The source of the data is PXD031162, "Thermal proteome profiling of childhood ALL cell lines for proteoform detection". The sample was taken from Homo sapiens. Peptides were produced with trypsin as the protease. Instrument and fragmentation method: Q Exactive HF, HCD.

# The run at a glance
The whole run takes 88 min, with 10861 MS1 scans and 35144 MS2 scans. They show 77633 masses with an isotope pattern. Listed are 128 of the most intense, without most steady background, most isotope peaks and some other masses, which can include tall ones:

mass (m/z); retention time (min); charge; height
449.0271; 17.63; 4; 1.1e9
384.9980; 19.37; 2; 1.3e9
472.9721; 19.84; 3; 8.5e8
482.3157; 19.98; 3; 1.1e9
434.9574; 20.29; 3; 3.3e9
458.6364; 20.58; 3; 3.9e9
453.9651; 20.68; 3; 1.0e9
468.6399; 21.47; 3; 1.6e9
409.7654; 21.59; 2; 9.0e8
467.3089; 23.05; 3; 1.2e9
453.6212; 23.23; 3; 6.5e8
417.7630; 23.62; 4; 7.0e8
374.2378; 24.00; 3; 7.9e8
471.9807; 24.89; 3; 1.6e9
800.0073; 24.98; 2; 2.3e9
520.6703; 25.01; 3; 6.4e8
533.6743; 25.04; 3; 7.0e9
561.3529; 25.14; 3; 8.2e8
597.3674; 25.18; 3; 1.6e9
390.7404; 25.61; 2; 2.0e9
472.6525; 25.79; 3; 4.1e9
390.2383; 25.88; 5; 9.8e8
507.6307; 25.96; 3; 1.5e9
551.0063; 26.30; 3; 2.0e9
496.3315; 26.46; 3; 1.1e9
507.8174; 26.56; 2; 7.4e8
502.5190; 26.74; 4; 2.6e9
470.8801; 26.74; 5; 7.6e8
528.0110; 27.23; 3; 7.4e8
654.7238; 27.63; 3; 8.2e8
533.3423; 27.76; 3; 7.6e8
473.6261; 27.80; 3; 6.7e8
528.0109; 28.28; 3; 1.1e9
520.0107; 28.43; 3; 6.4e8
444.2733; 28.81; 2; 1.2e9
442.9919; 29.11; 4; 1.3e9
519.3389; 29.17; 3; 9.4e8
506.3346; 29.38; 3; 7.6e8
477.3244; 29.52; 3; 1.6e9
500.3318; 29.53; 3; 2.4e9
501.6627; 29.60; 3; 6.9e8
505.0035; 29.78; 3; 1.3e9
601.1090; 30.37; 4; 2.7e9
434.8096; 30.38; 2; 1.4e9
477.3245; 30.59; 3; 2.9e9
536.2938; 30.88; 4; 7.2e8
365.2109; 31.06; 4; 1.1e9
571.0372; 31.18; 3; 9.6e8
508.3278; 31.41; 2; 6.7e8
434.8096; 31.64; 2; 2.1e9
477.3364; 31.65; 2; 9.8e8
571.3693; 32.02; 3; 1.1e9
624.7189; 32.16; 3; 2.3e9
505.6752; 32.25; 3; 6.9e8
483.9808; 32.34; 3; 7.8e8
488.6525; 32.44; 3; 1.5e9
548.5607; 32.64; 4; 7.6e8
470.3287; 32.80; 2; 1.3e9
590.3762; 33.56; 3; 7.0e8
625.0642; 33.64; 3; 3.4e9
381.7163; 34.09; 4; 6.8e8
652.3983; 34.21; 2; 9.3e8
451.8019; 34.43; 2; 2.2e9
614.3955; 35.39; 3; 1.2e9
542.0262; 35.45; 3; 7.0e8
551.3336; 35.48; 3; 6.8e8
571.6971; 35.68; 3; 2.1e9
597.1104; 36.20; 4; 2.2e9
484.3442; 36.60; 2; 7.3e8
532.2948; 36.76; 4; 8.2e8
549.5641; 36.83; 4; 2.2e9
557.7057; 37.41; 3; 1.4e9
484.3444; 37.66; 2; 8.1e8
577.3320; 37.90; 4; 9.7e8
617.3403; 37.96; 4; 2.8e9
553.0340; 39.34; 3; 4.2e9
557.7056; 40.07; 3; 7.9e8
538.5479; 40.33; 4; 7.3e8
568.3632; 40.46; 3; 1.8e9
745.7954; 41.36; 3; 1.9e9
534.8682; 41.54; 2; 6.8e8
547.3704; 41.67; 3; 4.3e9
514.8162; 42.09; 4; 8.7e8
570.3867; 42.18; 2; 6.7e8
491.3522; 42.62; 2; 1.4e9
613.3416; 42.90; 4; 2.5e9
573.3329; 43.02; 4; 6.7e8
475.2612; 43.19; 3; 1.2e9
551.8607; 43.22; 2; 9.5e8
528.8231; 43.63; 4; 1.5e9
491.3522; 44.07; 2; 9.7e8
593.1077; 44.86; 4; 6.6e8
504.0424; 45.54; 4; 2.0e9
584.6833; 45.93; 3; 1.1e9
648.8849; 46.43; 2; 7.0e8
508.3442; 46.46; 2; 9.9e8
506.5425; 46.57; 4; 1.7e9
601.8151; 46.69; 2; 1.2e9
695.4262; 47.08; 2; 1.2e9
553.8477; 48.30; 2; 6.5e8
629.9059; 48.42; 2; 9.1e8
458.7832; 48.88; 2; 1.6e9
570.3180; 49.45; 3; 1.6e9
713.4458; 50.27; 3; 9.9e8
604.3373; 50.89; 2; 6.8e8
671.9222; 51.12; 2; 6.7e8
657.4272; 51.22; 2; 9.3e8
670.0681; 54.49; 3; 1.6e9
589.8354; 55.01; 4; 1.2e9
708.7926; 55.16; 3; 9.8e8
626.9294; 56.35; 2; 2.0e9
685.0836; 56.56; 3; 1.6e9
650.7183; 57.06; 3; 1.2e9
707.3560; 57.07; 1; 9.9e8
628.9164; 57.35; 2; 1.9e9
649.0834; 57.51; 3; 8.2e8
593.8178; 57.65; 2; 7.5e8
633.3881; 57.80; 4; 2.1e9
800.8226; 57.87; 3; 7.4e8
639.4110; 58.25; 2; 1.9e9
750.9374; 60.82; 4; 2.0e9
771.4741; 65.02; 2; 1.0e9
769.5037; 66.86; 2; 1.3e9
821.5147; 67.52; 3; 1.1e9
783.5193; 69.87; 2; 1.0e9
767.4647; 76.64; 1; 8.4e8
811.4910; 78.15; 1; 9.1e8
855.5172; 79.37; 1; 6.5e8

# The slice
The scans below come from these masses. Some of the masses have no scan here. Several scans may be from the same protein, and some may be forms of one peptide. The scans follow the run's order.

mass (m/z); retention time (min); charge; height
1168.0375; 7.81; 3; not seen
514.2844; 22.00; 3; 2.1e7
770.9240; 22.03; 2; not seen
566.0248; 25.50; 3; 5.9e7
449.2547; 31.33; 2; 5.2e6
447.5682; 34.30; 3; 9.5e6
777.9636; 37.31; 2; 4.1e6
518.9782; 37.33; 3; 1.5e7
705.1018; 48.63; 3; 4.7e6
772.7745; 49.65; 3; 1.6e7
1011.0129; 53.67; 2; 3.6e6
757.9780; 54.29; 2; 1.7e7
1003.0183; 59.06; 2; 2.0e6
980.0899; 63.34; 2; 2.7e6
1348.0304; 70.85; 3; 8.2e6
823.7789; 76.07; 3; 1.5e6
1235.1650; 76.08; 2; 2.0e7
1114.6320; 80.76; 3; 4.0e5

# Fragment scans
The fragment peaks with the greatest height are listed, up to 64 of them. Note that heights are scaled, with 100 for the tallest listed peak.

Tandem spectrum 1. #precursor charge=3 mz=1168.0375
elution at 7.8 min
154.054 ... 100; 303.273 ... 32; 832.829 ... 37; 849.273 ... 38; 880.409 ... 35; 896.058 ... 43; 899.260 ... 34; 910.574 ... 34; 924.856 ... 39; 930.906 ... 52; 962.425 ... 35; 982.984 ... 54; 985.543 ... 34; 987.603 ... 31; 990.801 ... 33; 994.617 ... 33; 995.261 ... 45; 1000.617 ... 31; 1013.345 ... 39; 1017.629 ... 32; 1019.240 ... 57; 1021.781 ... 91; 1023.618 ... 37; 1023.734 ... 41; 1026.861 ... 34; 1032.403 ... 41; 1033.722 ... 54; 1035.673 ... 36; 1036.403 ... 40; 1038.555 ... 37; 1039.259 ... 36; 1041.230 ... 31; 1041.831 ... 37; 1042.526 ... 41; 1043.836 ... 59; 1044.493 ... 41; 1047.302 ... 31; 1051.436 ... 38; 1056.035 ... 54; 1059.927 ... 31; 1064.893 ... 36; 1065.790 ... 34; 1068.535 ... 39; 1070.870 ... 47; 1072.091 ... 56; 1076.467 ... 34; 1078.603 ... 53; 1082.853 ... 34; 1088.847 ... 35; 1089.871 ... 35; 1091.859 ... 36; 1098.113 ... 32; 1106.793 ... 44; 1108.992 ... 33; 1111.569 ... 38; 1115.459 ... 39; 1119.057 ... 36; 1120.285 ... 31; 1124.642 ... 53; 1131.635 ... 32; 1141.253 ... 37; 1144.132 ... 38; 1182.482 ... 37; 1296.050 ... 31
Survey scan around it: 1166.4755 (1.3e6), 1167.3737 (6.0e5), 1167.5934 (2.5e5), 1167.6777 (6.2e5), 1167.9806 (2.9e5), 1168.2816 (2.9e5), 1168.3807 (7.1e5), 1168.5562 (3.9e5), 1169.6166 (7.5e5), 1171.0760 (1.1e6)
Possible sequences: not identified

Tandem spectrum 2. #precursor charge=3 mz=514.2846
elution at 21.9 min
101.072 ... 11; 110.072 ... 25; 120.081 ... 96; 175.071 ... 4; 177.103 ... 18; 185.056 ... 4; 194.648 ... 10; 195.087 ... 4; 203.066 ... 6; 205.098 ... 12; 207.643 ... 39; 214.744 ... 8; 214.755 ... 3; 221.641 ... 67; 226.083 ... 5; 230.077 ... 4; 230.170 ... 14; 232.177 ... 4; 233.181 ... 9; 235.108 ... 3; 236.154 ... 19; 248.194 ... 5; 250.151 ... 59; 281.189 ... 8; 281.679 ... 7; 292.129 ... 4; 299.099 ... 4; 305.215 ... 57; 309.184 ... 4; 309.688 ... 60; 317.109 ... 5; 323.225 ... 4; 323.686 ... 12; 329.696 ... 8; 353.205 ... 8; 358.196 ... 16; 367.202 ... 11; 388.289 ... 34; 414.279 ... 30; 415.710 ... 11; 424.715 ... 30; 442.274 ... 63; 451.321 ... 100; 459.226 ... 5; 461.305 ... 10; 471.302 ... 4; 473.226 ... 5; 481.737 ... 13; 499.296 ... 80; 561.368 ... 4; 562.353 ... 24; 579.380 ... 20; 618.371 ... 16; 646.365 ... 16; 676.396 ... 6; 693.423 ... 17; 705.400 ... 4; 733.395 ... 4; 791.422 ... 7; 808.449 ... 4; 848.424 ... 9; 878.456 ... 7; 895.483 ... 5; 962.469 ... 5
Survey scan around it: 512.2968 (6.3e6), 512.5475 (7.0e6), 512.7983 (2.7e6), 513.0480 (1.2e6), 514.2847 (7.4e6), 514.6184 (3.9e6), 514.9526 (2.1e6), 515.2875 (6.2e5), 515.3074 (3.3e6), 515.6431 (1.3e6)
Possible sequences:
- [+304.2071]-HGFSDNQK[+304.2071] (prob. 99%)
Labelled peaks: y1 +K[+304.2071] (451.321), y2 +Q (579.380), y3 +N (693.423), y4 +D (808.449), y5 +S (895.483), b1 +[+304.2071]-H (442.274), b1 2+ (221.641), b2 +G (499.296), b2 2+ (250.151), b3 +F (646.365), b3 2+ (323.686), b4 +S (733.395), b4 2+ (367.202), b5 +D (848.424), b5 2+ (424.715), b6 +N (962.469), b6 2+ (481.737), y2-H2O (561.368), y2-NH3 (562.353), y2-NH3 2+ (281.679), y3-NH3 (676.396), y4-NH3 (791.422), y5-NH3 (878.456), b4-H2O 2+ (358.196), b5-H2O 2+ (415.710), b6-NH3 2+ (473.226), a1 (414.279), a2 (471.302), a3 (618.371), a4 (705.400), SD-CO internal (175.071), GF-CO internal (177.103), SD-H2O internal (185.056), SD internal (203.066), GF internal (205.098), DN internal (230.077), FS internal (235.108), GFS internal (292.129), SDN-H2O internal (299.099), SDN internal (317.109), immonium Q (101.072), immonium H (110.072), immonium F (120.081), tag ion (305.215)

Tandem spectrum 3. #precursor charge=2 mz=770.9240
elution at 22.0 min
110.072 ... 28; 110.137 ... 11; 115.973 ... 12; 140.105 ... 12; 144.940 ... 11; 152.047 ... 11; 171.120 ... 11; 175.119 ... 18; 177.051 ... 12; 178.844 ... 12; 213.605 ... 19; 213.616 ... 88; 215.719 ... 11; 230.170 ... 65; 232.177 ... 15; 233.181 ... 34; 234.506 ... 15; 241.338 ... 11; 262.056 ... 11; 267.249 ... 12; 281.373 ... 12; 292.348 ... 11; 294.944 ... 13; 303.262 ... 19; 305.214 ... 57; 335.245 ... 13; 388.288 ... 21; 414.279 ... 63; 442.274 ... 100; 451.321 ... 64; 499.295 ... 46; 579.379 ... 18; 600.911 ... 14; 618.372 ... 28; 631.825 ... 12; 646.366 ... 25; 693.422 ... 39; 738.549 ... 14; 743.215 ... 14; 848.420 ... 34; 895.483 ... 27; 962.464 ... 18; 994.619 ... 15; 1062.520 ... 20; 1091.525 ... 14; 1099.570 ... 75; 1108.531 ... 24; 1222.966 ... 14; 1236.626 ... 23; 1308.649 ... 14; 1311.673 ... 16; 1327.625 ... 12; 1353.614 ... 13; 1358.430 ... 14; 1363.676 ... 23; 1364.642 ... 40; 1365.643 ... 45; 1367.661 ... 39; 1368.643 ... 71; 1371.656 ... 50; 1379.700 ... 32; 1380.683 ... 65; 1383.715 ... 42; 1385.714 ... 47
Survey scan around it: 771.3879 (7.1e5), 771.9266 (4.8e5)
The same neutral mass as scan 2, in a different charge state and at about the same time. Shared peaks include that scan's b2, b3, b5, b6, y1, y2, y3 and y5.
Possible sequences:
- [+304.2071]-HGFSDNQK[+304.2071] (prob. 98%)
Labelled peaks: y1 +K[+304.2071] (451.321), y2 +Q (579.379), y3 +N (693.422), y5 +SD (895.483), y7 +GF (1099.570), b1 +[+304.2071]-H (442.274), b2 +G (499.295), b3 +F (646.366), b5 +SD (848.420), b6 +N (962.464), a1 (414.279), a3 (618.372), immonium H (110.072), tag ion (305.214)

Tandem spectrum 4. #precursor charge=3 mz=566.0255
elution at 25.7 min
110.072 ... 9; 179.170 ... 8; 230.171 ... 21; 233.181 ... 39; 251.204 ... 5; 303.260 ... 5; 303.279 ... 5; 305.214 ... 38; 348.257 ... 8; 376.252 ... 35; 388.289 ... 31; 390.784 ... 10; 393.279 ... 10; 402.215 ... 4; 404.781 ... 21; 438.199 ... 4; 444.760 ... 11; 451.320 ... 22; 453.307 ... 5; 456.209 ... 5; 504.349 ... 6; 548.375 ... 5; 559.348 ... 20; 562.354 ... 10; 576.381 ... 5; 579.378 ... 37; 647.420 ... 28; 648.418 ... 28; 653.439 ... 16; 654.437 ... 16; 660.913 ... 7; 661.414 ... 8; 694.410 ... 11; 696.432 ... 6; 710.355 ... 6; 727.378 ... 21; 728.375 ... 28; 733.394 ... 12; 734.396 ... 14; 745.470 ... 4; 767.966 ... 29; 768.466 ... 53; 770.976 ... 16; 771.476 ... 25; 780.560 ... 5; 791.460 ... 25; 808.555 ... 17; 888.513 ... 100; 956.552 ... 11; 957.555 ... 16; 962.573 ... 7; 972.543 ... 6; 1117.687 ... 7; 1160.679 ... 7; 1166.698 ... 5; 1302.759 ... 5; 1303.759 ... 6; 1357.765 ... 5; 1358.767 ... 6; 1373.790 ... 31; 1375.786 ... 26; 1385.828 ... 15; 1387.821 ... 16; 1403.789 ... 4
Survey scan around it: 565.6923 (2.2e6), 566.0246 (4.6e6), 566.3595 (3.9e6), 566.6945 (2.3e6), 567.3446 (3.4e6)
Possible sequences:
- [+304.2071]-AK[+304.2071]PPDQK[+304.2071] (prob. 99%)
Labelled peaks: y1 +K[+304.2071] (451.320), y2 +Q (579.378), y3 +D (694.410), y4 +P (791.460), y5 +P (888.513), y5 2+ (444.760), y6 2+ +K[+304.2071] (660.913), b1 +[+304.2071]-A (376.252), b2 +K[+304.2071] (808.555), b2 2+ (404.781), b3 2+ +P (453.307), b5 +PD (1117.687), b5 2+ (559.348), y2-NH3 (562.354), a1 (348.257), a2 (780.560), PPDQ internal (438.199), tag ion (305.214), y6 2+ M+1 (661.414)

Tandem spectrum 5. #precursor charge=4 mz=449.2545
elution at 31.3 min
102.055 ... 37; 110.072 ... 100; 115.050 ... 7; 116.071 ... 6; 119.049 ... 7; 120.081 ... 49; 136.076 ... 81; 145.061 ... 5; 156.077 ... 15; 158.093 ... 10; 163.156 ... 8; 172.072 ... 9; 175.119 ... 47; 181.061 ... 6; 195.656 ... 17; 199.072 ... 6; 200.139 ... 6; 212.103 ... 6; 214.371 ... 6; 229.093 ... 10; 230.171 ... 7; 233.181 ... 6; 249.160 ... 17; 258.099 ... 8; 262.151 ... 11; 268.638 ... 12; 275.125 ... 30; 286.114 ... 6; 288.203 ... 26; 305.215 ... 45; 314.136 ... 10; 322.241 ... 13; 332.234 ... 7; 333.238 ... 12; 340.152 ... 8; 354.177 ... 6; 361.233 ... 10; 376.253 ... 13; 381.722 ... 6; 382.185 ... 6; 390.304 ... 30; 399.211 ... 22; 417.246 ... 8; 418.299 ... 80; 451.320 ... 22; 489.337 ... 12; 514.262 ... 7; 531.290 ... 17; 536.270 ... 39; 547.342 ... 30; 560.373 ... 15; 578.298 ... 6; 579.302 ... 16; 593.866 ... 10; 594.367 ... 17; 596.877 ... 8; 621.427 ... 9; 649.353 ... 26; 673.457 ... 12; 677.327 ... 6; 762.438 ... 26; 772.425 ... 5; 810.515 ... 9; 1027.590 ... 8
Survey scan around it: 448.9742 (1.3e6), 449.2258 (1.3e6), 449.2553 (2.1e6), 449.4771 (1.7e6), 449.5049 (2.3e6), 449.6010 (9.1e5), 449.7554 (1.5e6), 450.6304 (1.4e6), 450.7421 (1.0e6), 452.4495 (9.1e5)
Possible sequences:
- [+304.2071]-IESGGGNILIHHSR (prob. 98%)
Labelled peaks: y1 +R (175.119), y2 +S (262.151), y3 +H (399.211), y4 +H (536.270), y4 2+ (268.638), y5 +I (649.353), y6 +L (762.438), y6 2+ (381.722), b1 +[+304.2071]-I (418.299), b2 +E (547.342), y1-NH3 (158.093), y3-NH3 (382.185), a1 (390.304), GGG internal (172.072), GGN internal (229.093), GGGN internal (286.114), immonium E (102.055), immonium H (110.072), tag ion (305.215)

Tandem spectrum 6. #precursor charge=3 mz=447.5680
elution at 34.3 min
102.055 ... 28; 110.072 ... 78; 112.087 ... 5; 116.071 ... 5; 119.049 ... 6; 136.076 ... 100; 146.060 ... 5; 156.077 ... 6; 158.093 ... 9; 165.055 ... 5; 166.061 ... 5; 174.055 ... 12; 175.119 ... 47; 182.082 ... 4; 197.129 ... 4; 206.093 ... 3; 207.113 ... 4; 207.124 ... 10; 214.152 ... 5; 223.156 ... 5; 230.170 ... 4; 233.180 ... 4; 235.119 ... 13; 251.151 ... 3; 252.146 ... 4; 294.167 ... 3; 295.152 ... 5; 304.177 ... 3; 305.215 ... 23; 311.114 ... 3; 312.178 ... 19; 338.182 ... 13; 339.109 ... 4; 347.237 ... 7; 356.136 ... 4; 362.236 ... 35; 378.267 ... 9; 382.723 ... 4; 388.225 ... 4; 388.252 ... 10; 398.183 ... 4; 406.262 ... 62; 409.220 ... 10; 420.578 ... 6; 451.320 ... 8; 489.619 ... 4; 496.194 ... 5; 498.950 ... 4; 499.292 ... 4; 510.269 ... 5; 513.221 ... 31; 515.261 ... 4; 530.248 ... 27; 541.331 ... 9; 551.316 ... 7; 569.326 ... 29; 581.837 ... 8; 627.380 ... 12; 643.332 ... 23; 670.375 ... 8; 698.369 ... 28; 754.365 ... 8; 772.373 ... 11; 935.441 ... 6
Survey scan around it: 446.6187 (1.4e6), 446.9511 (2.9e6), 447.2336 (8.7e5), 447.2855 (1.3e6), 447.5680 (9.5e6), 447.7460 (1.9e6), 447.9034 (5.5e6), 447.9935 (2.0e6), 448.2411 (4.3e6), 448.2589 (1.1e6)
Possible sequences:
- [+304.2071]-TYEIW[+31.9898]HR (prob. 90%)
Labelled peaks: y1 +R (175.119), y2 +H (312.178), y3 +W[+31.9898] (530.248), y4 +I (643.332), y5 +E (772.373), y6 +Y (935.441), b1 +[+304.2071]-T (406.262), b2 +Y (569.326), b3 +E (698.369), y1-NH3 (158.093), y2-H2O (294.167), y2-NH3 (295.152), y3-NH3 (513.221), y5-H2O (754.365), b2-H2O (551.316), a1 (378.267), a2 (541.331), a3 (670.375), W[+31.9898]H internal (356.136), immonium E (102.055), immonium H (110.072), immonium R-NH3 (112.087), immonium Y (136.076), tag ion (305.215)

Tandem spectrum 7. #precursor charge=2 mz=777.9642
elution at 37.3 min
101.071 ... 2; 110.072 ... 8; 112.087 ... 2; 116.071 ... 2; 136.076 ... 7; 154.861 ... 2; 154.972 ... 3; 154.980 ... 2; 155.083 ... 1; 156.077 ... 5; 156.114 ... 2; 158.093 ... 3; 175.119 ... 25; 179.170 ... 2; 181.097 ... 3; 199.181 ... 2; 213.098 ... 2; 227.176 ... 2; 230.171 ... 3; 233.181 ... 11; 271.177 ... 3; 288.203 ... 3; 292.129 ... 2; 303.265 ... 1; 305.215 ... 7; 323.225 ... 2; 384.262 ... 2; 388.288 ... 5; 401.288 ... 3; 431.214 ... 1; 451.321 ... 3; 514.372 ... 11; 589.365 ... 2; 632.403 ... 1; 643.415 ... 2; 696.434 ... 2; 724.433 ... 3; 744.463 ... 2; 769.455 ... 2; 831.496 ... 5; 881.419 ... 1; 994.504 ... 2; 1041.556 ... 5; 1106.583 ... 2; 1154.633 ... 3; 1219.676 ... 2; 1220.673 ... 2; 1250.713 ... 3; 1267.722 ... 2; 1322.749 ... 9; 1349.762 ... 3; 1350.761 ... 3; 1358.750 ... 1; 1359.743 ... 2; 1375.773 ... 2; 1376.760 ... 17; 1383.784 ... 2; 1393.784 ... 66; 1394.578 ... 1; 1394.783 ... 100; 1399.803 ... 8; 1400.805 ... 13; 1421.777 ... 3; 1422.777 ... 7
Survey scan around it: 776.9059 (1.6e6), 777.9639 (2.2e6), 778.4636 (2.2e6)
Possible sequences:
- YQK[+304.2071]STELLIR (prob. 99%)
Labelled peaks: y1 +R (175.119), y2 +I (288.203), y3 +L (401.288), y4 +L (514.372), y5 +E (643.415), y6 +T (744.463), y7 +S (831.496), y8 2+ +K[+304.2071] (632.403), y9 2+ +Q (696.434), b2 +YQ (292.129), b3 +K[+304.2071] (724.433), b6 +STE (1041.556), b7 +L (1154.633), b8 +L (1267.722), y1-NH3 (158.093), y2-NH3 (271.177), y3-NH3 (384.262), precursor-NH3 2+ (769.455), STEL internal (431.214), immonium Q (101.071), immonium R-NH3 (112.087), immonium Y (136.076), tag ion (305.215)

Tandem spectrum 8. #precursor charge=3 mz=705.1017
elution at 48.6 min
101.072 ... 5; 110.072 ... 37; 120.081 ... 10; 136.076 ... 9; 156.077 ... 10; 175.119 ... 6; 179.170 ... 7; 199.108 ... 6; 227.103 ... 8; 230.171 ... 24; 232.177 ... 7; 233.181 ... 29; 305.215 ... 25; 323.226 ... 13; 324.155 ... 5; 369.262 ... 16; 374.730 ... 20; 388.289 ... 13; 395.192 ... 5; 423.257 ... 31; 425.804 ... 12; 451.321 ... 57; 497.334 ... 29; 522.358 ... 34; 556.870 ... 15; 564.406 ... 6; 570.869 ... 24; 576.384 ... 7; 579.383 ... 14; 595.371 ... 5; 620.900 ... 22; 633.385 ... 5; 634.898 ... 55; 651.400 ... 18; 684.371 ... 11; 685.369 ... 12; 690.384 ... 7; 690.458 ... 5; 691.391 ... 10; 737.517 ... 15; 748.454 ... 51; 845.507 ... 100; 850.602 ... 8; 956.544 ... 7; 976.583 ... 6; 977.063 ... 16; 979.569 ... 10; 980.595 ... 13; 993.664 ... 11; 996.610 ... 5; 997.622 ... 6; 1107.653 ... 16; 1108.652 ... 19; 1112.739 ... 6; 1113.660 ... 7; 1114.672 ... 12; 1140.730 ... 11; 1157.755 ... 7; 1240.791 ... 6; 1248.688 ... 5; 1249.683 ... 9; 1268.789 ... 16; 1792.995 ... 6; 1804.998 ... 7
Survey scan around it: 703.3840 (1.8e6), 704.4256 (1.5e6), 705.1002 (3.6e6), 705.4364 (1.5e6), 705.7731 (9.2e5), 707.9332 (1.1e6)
Possible sequences:
- [+304.2071]-K[+304.2071]IE[+14.0157]FQPPEAK[+304.2071] (prob. 90%)
Labelled peaks: y1 +K[+304.2071] (451.321), y2 +A (522.358), y3 +E (651.400), y4 +P (748.454), y4 2+ (374.730), y5 +P (845.507), y5 2+ (423.257), b1 +[+304.2071]-K[+304.2071] (737.517), b1 2+ (369.262), b2 +I (850.602), b2 2+ (425.804), b3 +E[+14.0157] (993.664), b3 2+ (497.334), b4 +F (1140.730), b4 2+ (570.869), b5 +Q (1268.789), b5 2+ (634.898), y3-H2O (633.385), y6-NH3 (956.544), a4 (1112.739), a5 (1240.791), PE-CO internal (199.108), PE internal (227.103), PPE internal (324.155), PPEA internal (395.192), immonium Q (101.072), immonium F (120.081), tag ion (305.215)

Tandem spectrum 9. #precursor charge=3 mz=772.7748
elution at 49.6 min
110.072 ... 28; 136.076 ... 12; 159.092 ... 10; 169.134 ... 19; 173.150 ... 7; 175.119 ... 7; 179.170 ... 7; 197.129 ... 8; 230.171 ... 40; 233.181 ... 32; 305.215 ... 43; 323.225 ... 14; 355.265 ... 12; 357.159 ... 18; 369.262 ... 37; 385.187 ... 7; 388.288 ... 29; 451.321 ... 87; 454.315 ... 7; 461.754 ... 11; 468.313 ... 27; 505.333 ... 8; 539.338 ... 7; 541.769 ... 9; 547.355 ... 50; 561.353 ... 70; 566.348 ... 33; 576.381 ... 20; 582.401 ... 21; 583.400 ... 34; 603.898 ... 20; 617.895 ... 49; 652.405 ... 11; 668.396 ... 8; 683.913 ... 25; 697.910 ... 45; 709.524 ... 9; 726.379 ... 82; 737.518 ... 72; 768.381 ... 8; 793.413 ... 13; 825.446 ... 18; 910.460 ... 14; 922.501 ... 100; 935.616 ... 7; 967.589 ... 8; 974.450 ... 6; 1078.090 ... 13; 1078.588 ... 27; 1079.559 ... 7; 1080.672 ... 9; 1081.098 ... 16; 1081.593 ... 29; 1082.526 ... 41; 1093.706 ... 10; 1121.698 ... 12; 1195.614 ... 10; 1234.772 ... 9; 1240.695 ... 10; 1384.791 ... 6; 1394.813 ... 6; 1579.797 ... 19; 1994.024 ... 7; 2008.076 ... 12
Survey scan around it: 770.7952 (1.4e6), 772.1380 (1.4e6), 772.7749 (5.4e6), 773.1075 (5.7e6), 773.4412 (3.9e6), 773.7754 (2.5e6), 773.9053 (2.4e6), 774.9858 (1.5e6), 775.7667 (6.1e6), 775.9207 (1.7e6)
Possible sequences:
- [+304.2071]-K[+304.2071]PTWIC[+57.0215]PVC[+57.0215]DK[+304.2071] (prob. 99%)
Labelled peaks: y1 +K[+304.2071] (451.321), y2 +D (566.348), y3 +C[+57.0215] (726.379), y4 +V (825.446), y5 +P (922.501), y5 2+ (461.754), y6 +C[+57.0215] (1082.526), y6 2+ (541.769), y7 +I (1195.614), y10 +PTW (1579.797), b1 +[+304.2071]-K[+304.2071] (737.518), b1 2+ (369.262), b3 +PT (935.616), b3 2+ (468.313), b4 +W (1121.698), b4 2+ (561.353), b5 +I (1234.772), b5 2+ (617.895), b6 +C[+57.0215] (1394.813), b6 2+ (697.910), a1 (709.524), a4 (1093.706), PV-CO internal (169.134), PV internal (197.129), C[+57.0215]PV internal (357.159), PTW internal (385.187), immonium W (159.092), tag ion (305.215)

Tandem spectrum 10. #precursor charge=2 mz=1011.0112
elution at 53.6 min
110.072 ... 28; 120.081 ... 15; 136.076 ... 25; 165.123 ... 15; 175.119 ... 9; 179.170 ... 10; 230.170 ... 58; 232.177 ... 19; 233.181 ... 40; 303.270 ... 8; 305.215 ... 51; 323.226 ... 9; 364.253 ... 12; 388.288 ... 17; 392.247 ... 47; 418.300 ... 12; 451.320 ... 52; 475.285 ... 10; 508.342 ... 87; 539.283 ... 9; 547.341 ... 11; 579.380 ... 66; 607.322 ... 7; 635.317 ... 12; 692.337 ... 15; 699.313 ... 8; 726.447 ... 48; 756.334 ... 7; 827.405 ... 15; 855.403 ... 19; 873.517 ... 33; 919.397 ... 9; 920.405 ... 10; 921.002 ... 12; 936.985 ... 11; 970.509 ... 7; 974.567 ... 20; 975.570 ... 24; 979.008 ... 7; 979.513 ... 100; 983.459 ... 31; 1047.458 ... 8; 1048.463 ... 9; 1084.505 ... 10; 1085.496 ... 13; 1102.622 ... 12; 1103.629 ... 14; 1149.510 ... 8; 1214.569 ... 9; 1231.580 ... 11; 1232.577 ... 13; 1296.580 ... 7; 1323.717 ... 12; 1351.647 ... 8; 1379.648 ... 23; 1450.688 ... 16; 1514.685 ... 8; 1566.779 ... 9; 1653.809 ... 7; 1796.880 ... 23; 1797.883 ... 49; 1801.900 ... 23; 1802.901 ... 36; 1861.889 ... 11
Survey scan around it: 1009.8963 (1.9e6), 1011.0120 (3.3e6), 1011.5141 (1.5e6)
Possible sequences:
- [+304.2071]-SM[+15.9949]C[+57.0215]GYQTFFAGK[+304.2071] (prob. 99%)
Labelled peaks: y1 +K[+304.2071] (451.320), y2 +G (508.342), y3 +A (579.380), y4 +F (726.447), y5 +F (873.517), y6 +T (974.567), y7 +Q (1102.622), b1 +[+304.2071]-S (392.247), b2 +M[+15.9949] (539.283), b3 +C[+57.0215] (699.313), b4 +G (756.334), b5 +Y (919.397), b6 +Q (1047.458), b2-CH4SO (475.285), b3-CH4SO (635.317), b4-CH4SO (692.337), b5-CH4SO (855.403), b6-CH4SO (983.459), b7-CH4SO (1084.505), b8-CH4SO (1231.580), a1 (364.253), precursor-CH4SO 2+ (979.008), immonium F (120.081), immonium Y (136.076), tag ion (305.215), b5 M+1 (920.405), y6 M+1 (975.570), b6 M+1 (1048.463), y7 M+1 (1103.629), b8-CH4SO M+1 (1232.577)

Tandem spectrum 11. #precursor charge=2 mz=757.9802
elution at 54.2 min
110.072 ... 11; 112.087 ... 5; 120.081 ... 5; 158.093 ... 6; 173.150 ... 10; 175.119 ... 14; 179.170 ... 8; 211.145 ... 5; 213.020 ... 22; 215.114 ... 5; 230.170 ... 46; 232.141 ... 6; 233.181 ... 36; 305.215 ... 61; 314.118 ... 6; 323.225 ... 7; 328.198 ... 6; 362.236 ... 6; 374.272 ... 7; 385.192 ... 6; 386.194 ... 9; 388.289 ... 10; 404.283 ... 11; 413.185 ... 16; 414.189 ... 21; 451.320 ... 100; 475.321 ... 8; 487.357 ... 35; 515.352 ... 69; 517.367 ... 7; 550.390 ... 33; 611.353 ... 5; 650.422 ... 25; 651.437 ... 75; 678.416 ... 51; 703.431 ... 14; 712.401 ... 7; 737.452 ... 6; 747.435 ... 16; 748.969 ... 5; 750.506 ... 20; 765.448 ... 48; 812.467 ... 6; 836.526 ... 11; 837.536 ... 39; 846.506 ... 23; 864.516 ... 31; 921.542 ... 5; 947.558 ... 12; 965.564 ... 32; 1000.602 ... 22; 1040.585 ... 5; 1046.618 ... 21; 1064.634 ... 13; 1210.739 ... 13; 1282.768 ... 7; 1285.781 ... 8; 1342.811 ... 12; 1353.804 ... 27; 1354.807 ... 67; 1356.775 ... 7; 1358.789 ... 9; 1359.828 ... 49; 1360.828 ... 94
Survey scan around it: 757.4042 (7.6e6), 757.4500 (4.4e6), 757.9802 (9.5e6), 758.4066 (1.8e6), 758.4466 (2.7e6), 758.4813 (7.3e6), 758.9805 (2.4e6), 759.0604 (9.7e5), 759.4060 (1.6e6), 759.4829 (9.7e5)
Possible sequences:
- [+304.2071]-PLYSVTVK[+304.2071] (prob. 99%)
Labelled peaks: y1 +K[+304.2071] (451.320), y2 +V (550.390), y3 +T (651.437), y4 +V (750.506), y5 +S (837.536), y6 +Y (1000.602), b2 +[+304.2071]-PL (515.352), b3 +Y (678.416), b4 +S (765.448), b5 +V (864.516), b6 +T (965.564), b7 +V (1064.634), b4-H2O (747.435), b5-H2O (846.506), b6-H2O (947.558), b7-H2O (1046.618), a1 (374.272), a2 (487.357), a3 (650.422), a4 (737.452), a5 (836.526), precursor-H2O 2+ (748.969), tag ion (305.215)

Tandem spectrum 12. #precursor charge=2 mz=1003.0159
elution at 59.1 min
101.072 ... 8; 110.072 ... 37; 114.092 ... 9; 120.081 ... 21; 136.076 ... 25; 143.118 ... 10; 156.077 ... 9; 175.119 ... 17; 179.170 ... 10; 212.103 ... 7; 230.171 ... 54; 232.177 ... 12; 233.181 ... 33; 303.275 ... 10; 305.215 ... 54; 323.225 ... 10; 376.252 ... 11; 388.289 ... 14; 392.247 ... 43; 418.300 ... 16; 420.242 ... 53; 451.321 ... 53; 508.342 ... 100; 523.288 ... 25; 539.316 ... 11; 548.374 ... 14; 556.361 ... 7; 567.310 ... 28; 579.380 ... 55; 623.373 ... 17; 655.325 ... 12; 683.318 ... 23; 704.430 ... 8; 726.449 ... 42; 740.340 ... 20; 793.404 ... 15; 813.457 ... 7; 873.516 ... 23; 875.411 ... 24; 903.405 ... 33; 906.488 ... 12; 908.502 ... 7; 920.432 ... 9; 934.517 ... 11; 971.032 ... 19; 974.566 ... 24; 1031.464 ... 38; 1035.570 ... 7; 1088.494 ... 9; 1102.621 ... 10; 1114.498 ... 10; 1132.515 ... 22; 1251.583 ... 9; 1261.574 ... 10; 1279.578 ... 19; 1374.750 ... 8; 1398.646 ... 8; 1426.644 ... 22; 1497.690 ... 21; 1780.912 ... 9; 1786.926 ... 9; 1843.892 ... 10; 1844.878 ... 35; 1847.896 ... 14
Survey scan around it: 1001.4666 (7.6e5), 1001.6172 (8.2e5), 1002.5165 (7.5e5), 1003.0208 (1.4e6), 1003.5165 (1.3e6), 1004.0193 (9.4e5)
Against scan 10, the neutral mass is about 15.99 Da lighter. Shared peaks include that scan's b1, y1, y2, y3, y4, y5, y6 and y7. Moved by the same mass: scan 10's b2 to 523.288, b3 to 683.318, b4 to 740.340, b5 to 903.405, b6 to 1031.464.
Possible sequences:
- [+304.2071]-SMC[+57.0215]GYQTFFAGK[+304.2071] (prob. 99%)
Labelled peaks: y1 +K[+304.2071] (451.321), y2 +G (508.342), y3 +A (579.380), y4 +F (726.449), y5 +F (873.516), y6 +T (974.566), y7 +Q (1102.621), b1 +[+304.2071]-S (392.247), b2 +M (523.288), b3 +C[+57.0215] (683.318), b4 +G (740.340), b5 +Y (903.405), b6 +Q (1031.464), b7 +T (1132.515), b8 +F (1279.578), b9 +F (1426.644), b10 +A (1497.690), b7-H2O (1114.498), b8-H2O (1261.574), a3 (655.325), a5 (875.411), a8 (1251.583), a9 (1398.646), immonium Q (101.072), immonium F (120.081), immonium Y (136.076), tag ion (305.215)

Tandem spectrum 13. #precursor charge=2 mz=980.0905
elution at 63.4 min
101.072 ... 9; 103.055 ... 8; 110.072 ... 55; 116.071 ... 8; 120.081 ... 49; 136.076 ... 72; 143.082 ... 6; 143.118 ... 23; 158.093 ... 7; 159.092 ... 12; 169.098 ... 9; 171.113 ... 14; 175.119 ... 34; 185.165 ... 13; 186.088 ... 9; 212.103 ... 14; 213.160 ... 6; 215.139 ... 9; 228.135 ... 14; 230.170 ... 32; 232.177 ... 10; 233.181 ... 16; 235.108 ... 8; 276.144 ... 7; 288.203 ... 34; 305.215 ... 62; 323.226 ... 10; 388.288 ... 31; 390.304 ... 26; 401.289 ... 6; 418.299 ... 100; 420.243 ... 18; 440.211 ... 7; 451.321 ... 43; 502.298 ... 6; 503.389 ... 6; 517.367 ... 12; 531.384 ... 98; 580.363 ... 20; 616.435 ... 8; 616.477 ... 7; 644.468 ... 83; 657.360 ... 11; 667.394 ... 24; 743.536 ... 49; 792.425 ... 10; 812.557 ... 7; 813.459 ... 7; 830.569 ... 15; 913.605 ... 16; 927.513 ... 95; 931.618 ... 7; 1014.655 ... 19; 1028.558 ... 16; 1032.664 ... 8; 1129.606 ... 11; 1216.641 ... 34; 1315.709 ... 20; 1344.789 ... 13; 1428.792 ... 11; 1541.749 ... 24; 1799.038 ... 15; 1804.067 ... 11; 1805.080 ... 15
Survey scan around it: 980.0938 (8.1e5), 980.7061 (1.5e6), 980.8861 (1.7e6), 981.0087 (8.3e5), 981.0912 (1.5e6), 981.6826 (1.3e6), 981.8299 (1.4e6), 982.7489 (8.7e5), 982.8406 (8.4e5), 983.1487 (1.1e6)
Possible sequences:
- [+304.2071]-LLIVSTTPYSEK[+304.2071] (prob. 99%)
Labelled peaks: y1 +K[+304.2071] (451.321), y2 +E (580.363), y3 +S (667.394), y5 +PY (927.513), y6 +T (1028.558), y7 +T (1129.606), y8 +S (1216.641), y9 +V (1315.709), y10 +I (1428.792), b1 +[+304.2071]-L (418.299), b2 +L (531.384), b3 +I (644.468), b4 +V (743.536), b5 +S (830.569), b6 +T (931.618), b7 +T (1032.664), b5-H2O (812.557), b6-H2O (913.605), b7-H2O (1014.655), a1 (390.304), a2 (503.389), a3 (616.477), IV-CO internal (185.165), IV internal (213.160), immonium Y (136.076), tag ion (305.215)

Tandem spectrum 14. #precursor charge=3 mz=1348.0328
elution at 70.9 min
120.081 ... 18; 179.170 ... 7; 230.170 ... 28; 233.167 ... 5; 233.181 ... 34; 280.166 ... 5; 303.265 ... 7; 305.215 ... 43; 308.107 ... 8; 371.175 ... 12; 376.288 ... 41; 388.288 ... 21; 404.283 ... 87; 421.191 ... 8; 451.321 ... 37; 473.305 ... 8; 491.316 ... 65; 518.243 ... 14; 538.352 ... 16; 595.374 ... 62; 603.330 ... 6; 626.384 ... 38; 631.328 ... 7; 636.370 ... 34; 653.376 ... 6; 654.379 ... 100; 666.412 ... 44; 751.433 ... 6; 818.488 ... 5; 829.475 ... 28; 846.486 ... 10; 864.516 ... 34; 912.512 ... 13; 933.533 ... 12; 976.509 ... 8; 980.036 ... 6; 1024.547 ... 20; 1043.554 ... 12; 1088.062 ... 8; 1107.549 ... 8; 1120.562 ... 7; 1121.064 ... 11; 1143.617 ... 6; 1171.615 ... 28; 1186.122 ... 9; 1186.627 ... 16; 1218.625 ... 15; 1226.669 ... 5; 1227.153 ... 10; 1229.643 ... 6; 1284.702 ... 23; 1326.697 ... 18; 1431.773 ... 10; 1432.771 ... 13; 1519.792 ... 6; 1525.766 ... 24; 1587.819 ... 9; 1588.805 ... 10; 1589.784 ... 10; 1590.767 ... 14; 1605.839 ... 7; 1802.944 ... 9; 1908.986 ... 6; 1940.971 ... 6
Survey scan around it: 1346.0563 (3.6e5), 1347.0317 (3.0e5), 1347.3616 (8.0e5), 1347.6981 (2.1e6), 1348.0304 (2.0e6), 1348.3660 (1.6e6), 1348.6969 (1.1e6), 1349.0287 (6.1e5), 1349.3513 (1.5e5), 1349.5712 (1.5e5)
Possible sequences:
- [+304.2071]-VSYPLC[+57.0215]FIFSSPVGC[+57.0215]K[+304.2071]PEQQMM[+15.9949]YAGSK[+304.2071] selected as M+2 (prob. 45%)
- [+304.2071]-VSYPLC[+57.0215]FIFSSPVGC[+57.0215]K[+304.2071]PEQQ[+0.9840]MM[+15.9949]YAGSK[+304.2071] selected as M+1 (prob. 25%)
- [+304.2071]-VSYPLC[+57.0215]FIFSSPVGC[+57.0215]K[+304.2071]PEQ[+0.9840]QMM[+15.9949]YAGSK[+304.2071] selected as M+1 (prob. 25%)
Labelled peaks (top candidate): y1 +K[+304.2071] (451.321), y2 +S (538.352), y3 +G (595.374), y4 +A (666.412), y5 +Y (829.475), y6 +M[+15.9949] (976.509), y7 +M (1107.549), b1 +[+304.2071]-V (404.283), b2 +S (491.316), b3 +Y (654.379), b4 +P (751.433), b5 +L (864.516), b6 +C[+57.0215] (1024.547), b7 +F (1171.615), b8 +I (1284.702), b9 +F (1431.773), b11 +SS (1605.839), y6-CH4SO (912.512), y7-CH4SO (1043.554), y11-CH4SO (1525.766), b2-H2O (473.305), b3-H2O (636.370), b11-H2O (1587.819), a1 (376.288), a3 (626.384), a7 (1143.617), C[+57.0215]F internal (308.107), PLC[+57.0215] internal (371.175), LC[+57.0215]F internal (421.191), PLC[+57.0215]F internal (518.243), PLC[+57.0215]FI internal (631.328), PVGC[+57.0215]K[+304.2071] internal (846.486), immonium F (120.081), tag ion (305.215), b9 M+1 (1432.771)

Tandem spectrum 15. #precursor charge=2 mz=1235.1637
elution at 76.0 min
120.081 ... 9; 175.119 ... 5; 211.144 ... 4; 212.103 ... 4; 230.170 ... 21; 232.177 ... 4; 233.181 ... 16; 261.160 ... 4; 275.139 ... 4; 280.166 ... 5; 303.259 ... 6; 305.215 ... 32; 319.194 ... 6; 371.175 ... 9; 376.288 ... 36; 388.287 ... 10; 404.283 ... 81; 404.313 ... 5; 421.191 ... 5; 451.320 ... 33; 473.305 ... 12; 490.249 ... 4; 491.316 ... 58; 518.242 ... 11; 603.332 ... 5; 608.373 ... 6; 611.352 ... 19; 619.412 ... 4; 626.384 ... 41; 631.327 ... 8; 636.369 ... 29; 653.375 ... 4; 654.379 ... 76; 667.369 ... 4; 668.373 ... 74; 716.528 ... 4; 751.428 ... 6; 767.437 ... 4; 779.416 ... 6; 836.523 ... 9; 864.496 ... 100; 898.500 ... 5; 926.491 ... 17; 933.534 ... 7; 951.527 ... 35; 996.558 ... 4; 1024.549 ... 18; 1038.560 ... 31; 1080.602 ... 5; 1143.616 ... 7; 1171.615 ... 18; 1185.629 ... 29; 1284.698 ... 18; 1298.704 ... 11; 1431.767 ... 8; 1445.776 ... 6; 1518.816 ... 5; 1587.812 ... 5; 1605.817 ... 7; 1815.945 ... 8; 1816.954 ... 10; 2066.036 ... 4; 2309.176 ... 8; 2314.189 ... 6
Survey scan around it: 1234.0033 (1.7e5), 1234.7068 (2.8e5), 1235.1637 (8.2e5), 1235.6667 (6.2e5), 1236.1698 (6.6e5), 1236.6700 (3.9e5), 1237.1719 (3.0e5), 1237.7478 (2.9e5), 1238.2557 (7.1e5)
Possible sequences:
- [+304.2071]-VSYPLC[+57.0215]FIFSSPVGC[+57.0215]K[+304.2071] (prob. 99%)
Labelled peaks: y1 +K[+304.2071] (451.320), y2 +C[+57.0215] (611.352), y3 +G (668.373), y4 +V (767.437), y5 +P (864.496), y6 +S (951.527), y7 +S (1038.560), y8 +F (1185.629), y9 +I (1298.704), y10 +F (1445.776), y13 +PLC[+57.0215] (1815.945), y15 +SY (2066.036), b1 +[+304.2071]-V (404.283), b2 +S (491.316), b3 +Y (654.379), b4 +P (751.428), b6 +LC[+57.0215] (1024.549), b7 +F (1171.615), b8 +I (1284.698), b9 +F (1431.767), b11 +SS (1605.817), b2-H2O (473.305), b3-H2O (636.369), b11-H2O (1587.812), a1 (376.288), a3 (626.384), a6 (996.558), a7 (1143.616), PL internal (211.144), FI internal (261.160), PLC[+57.0215] internal (371.175), LC[+57.0215]F internal (421.191), PLC[+57.0215]F internal (518.242), PLC[+57.0215]FI internal (631.327), immonium F (120.081), tag ion (305.215), y13 M+1 (1816.954)

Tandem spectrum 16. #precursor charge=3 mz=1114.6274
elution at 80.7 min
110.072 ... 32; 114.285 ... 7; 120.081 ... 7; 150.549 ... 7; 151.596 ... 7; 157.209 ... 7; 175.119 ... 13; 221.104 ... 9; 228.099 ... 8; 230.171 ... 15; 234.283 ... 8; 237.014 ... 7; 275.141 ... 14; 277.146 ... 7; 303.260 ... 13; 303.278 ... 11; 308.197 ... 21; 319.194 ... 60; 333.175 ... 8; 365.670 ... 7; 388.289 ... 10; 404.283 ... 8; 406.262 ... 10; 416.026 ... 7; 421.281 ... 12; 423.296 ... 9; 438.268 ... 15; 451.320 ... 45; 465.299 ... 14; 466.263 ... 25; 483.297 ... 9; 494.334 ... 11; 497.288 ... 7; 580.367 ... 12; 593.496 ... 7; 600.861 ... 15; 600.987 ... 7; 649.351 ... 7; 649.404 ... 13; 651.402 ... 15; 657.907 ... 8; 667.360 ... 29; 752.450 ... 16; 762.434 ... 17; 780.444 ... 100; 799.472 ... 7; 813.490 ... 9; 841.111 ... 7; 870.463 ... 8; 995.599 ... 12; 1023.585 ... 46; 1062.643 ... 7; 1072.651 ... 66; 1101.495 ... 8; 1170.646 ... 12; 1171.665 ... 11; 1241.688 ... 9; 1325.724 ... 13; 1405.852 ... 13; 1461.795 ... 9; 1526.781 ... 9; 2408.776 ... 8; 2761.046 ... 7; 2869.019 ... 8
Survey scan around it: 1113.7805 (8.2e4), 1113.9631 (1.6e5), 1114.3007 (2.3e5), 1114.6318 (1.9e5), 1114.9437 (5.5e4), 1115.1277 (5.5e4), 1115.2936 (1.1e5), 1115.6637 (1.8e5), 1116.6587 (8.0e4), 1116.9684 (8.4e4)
Possible sequences:
- [+304.2071]-TSSSIPPIILLQFLHM[+15.9949]AFPQFAEK[+304.2071] selected as M+2 (prob. 60%)
- [+304.2071]-TSSSIPPIILLQ[+0.9840]FLHM[+15.9949]AFPQFAEK[+304.2071] selected as M+1 (prob. 30%)
Labelled peaks (top candidate): y1 +K[+304.2071] (451.320), y2 +E (580.367), y3 +A (651.402), y6 +PQF (1023.585), y7 +F (1170.646), y8 +A (1241.688), b1 +[+304.2071]-T (406.262), b4 +SSS (667.360), b5 +I (780.444), b4-H2O (649.351), b5-H2O (762.434), a2 (465.299), a5 (752.450), IPP internal (308.197), IPPI internal (421.281), immonium H (110.072), immonium F (120.081)

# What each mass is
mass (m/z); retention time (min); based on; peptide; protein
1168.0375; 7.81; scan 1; unknown; -
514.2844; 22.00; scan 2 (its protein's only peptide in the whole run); [+304.2071]-HGFSDNQK[+304.2071]; PCNP (rests on one peptide)
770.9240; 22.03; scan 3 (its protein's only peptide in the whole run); [+304.2071]-HGFSDNQK[+304.2071]; PCNP (rests on one peptide)
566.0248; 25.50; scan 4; [+304.2071]-AK[+304.2071]PPDQK[+304.2071]; SYNCRIP
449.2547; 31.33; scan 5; [+304.2071]-IESGGGNILIHHSR; MON2
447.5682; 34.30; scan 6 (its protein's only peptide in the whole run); [+304.2071]-TYEIW[+31.9898]HR; CHD4 (rests on one peptide)
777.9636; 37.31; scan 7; YQK[+304.2071]STELLIR; H3-3A (or a close relative)
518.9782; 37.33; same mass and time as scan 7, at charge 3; YQK[+304.2071]STELLIR; H3-3A (or a close relative)
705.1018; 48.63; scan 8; [+304.2071]-K[+304.2071]IE[+14.0157]FQPPEAK[+304.2071]; UBE2O
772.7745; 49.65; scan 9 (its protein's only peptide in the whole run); [+304.2071]-K[+304.2071]PTWIC[+57.0215]PVC[+57.0215]DK[+304.2071]; PIAS2 (rests on one peptide)
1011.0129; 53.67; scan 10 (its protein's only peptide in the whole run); [+304.2071]-SM[+15.9949]C[+57.0215]GYQTFFAGK[+304.2071]; GNS (rests on one peptide)
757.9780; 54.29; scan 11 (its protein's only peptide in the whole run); [+304.2071]-PLYSVTVK[+304.2071]; USP14 (rests on one peptide)
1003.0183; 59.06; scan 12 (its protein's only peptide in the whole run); [+304.2071]-SMC[+57.0215]GYQTFFAGK[+304.2071]; GNS (rests on one peptide)
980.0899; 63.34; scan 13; [+304.2071]-LLIVSTTPYSEK[+304.2071]; RUVBL2
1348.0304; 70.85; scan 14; [+304.2071]-VSYPLC[+57.0215]FIFSSPVGC[+57.0215]K[+304.2071]PEQQMM[+15.9949]YAGSK[+304.2071] selected as M+2 (uncertain); GMFG (or a close relative)
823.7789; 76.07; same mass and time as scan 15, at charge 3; [+304.2071]-VSYPLC[+57.0215]FIFSSPVGC[+57.0215]K[+304.2071]; GMFG (or a close relative)
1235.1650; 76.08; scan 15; [+304.2071]-VSYPLC[+57.0215]FIFSSPVGC[+57.0215]K[+304.2071]; GMFG (or a close relative)
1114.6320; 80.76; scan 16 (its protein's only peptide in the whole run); [+304.2071]-TSSSIPPIILLQFLHM[+15.9949]AFPQFAEK[+304.2071] selected as M+2 (uncertain); USP14 (rests on one peptide)

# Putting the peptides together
- Scans 11 and 16: 2 peptides of Ubiquitin carboxyl-terminal hydrolase 14 (USP14, P54578). These scans cover residues 2-9 and 166-189 of its 494 residues.
- Scans 14 and 15: 2 peptides of Glia maturation factor gamma (GMFG, O60234). These scans cover residues 82-108 of its 142 residues. Each could also come from a close relative.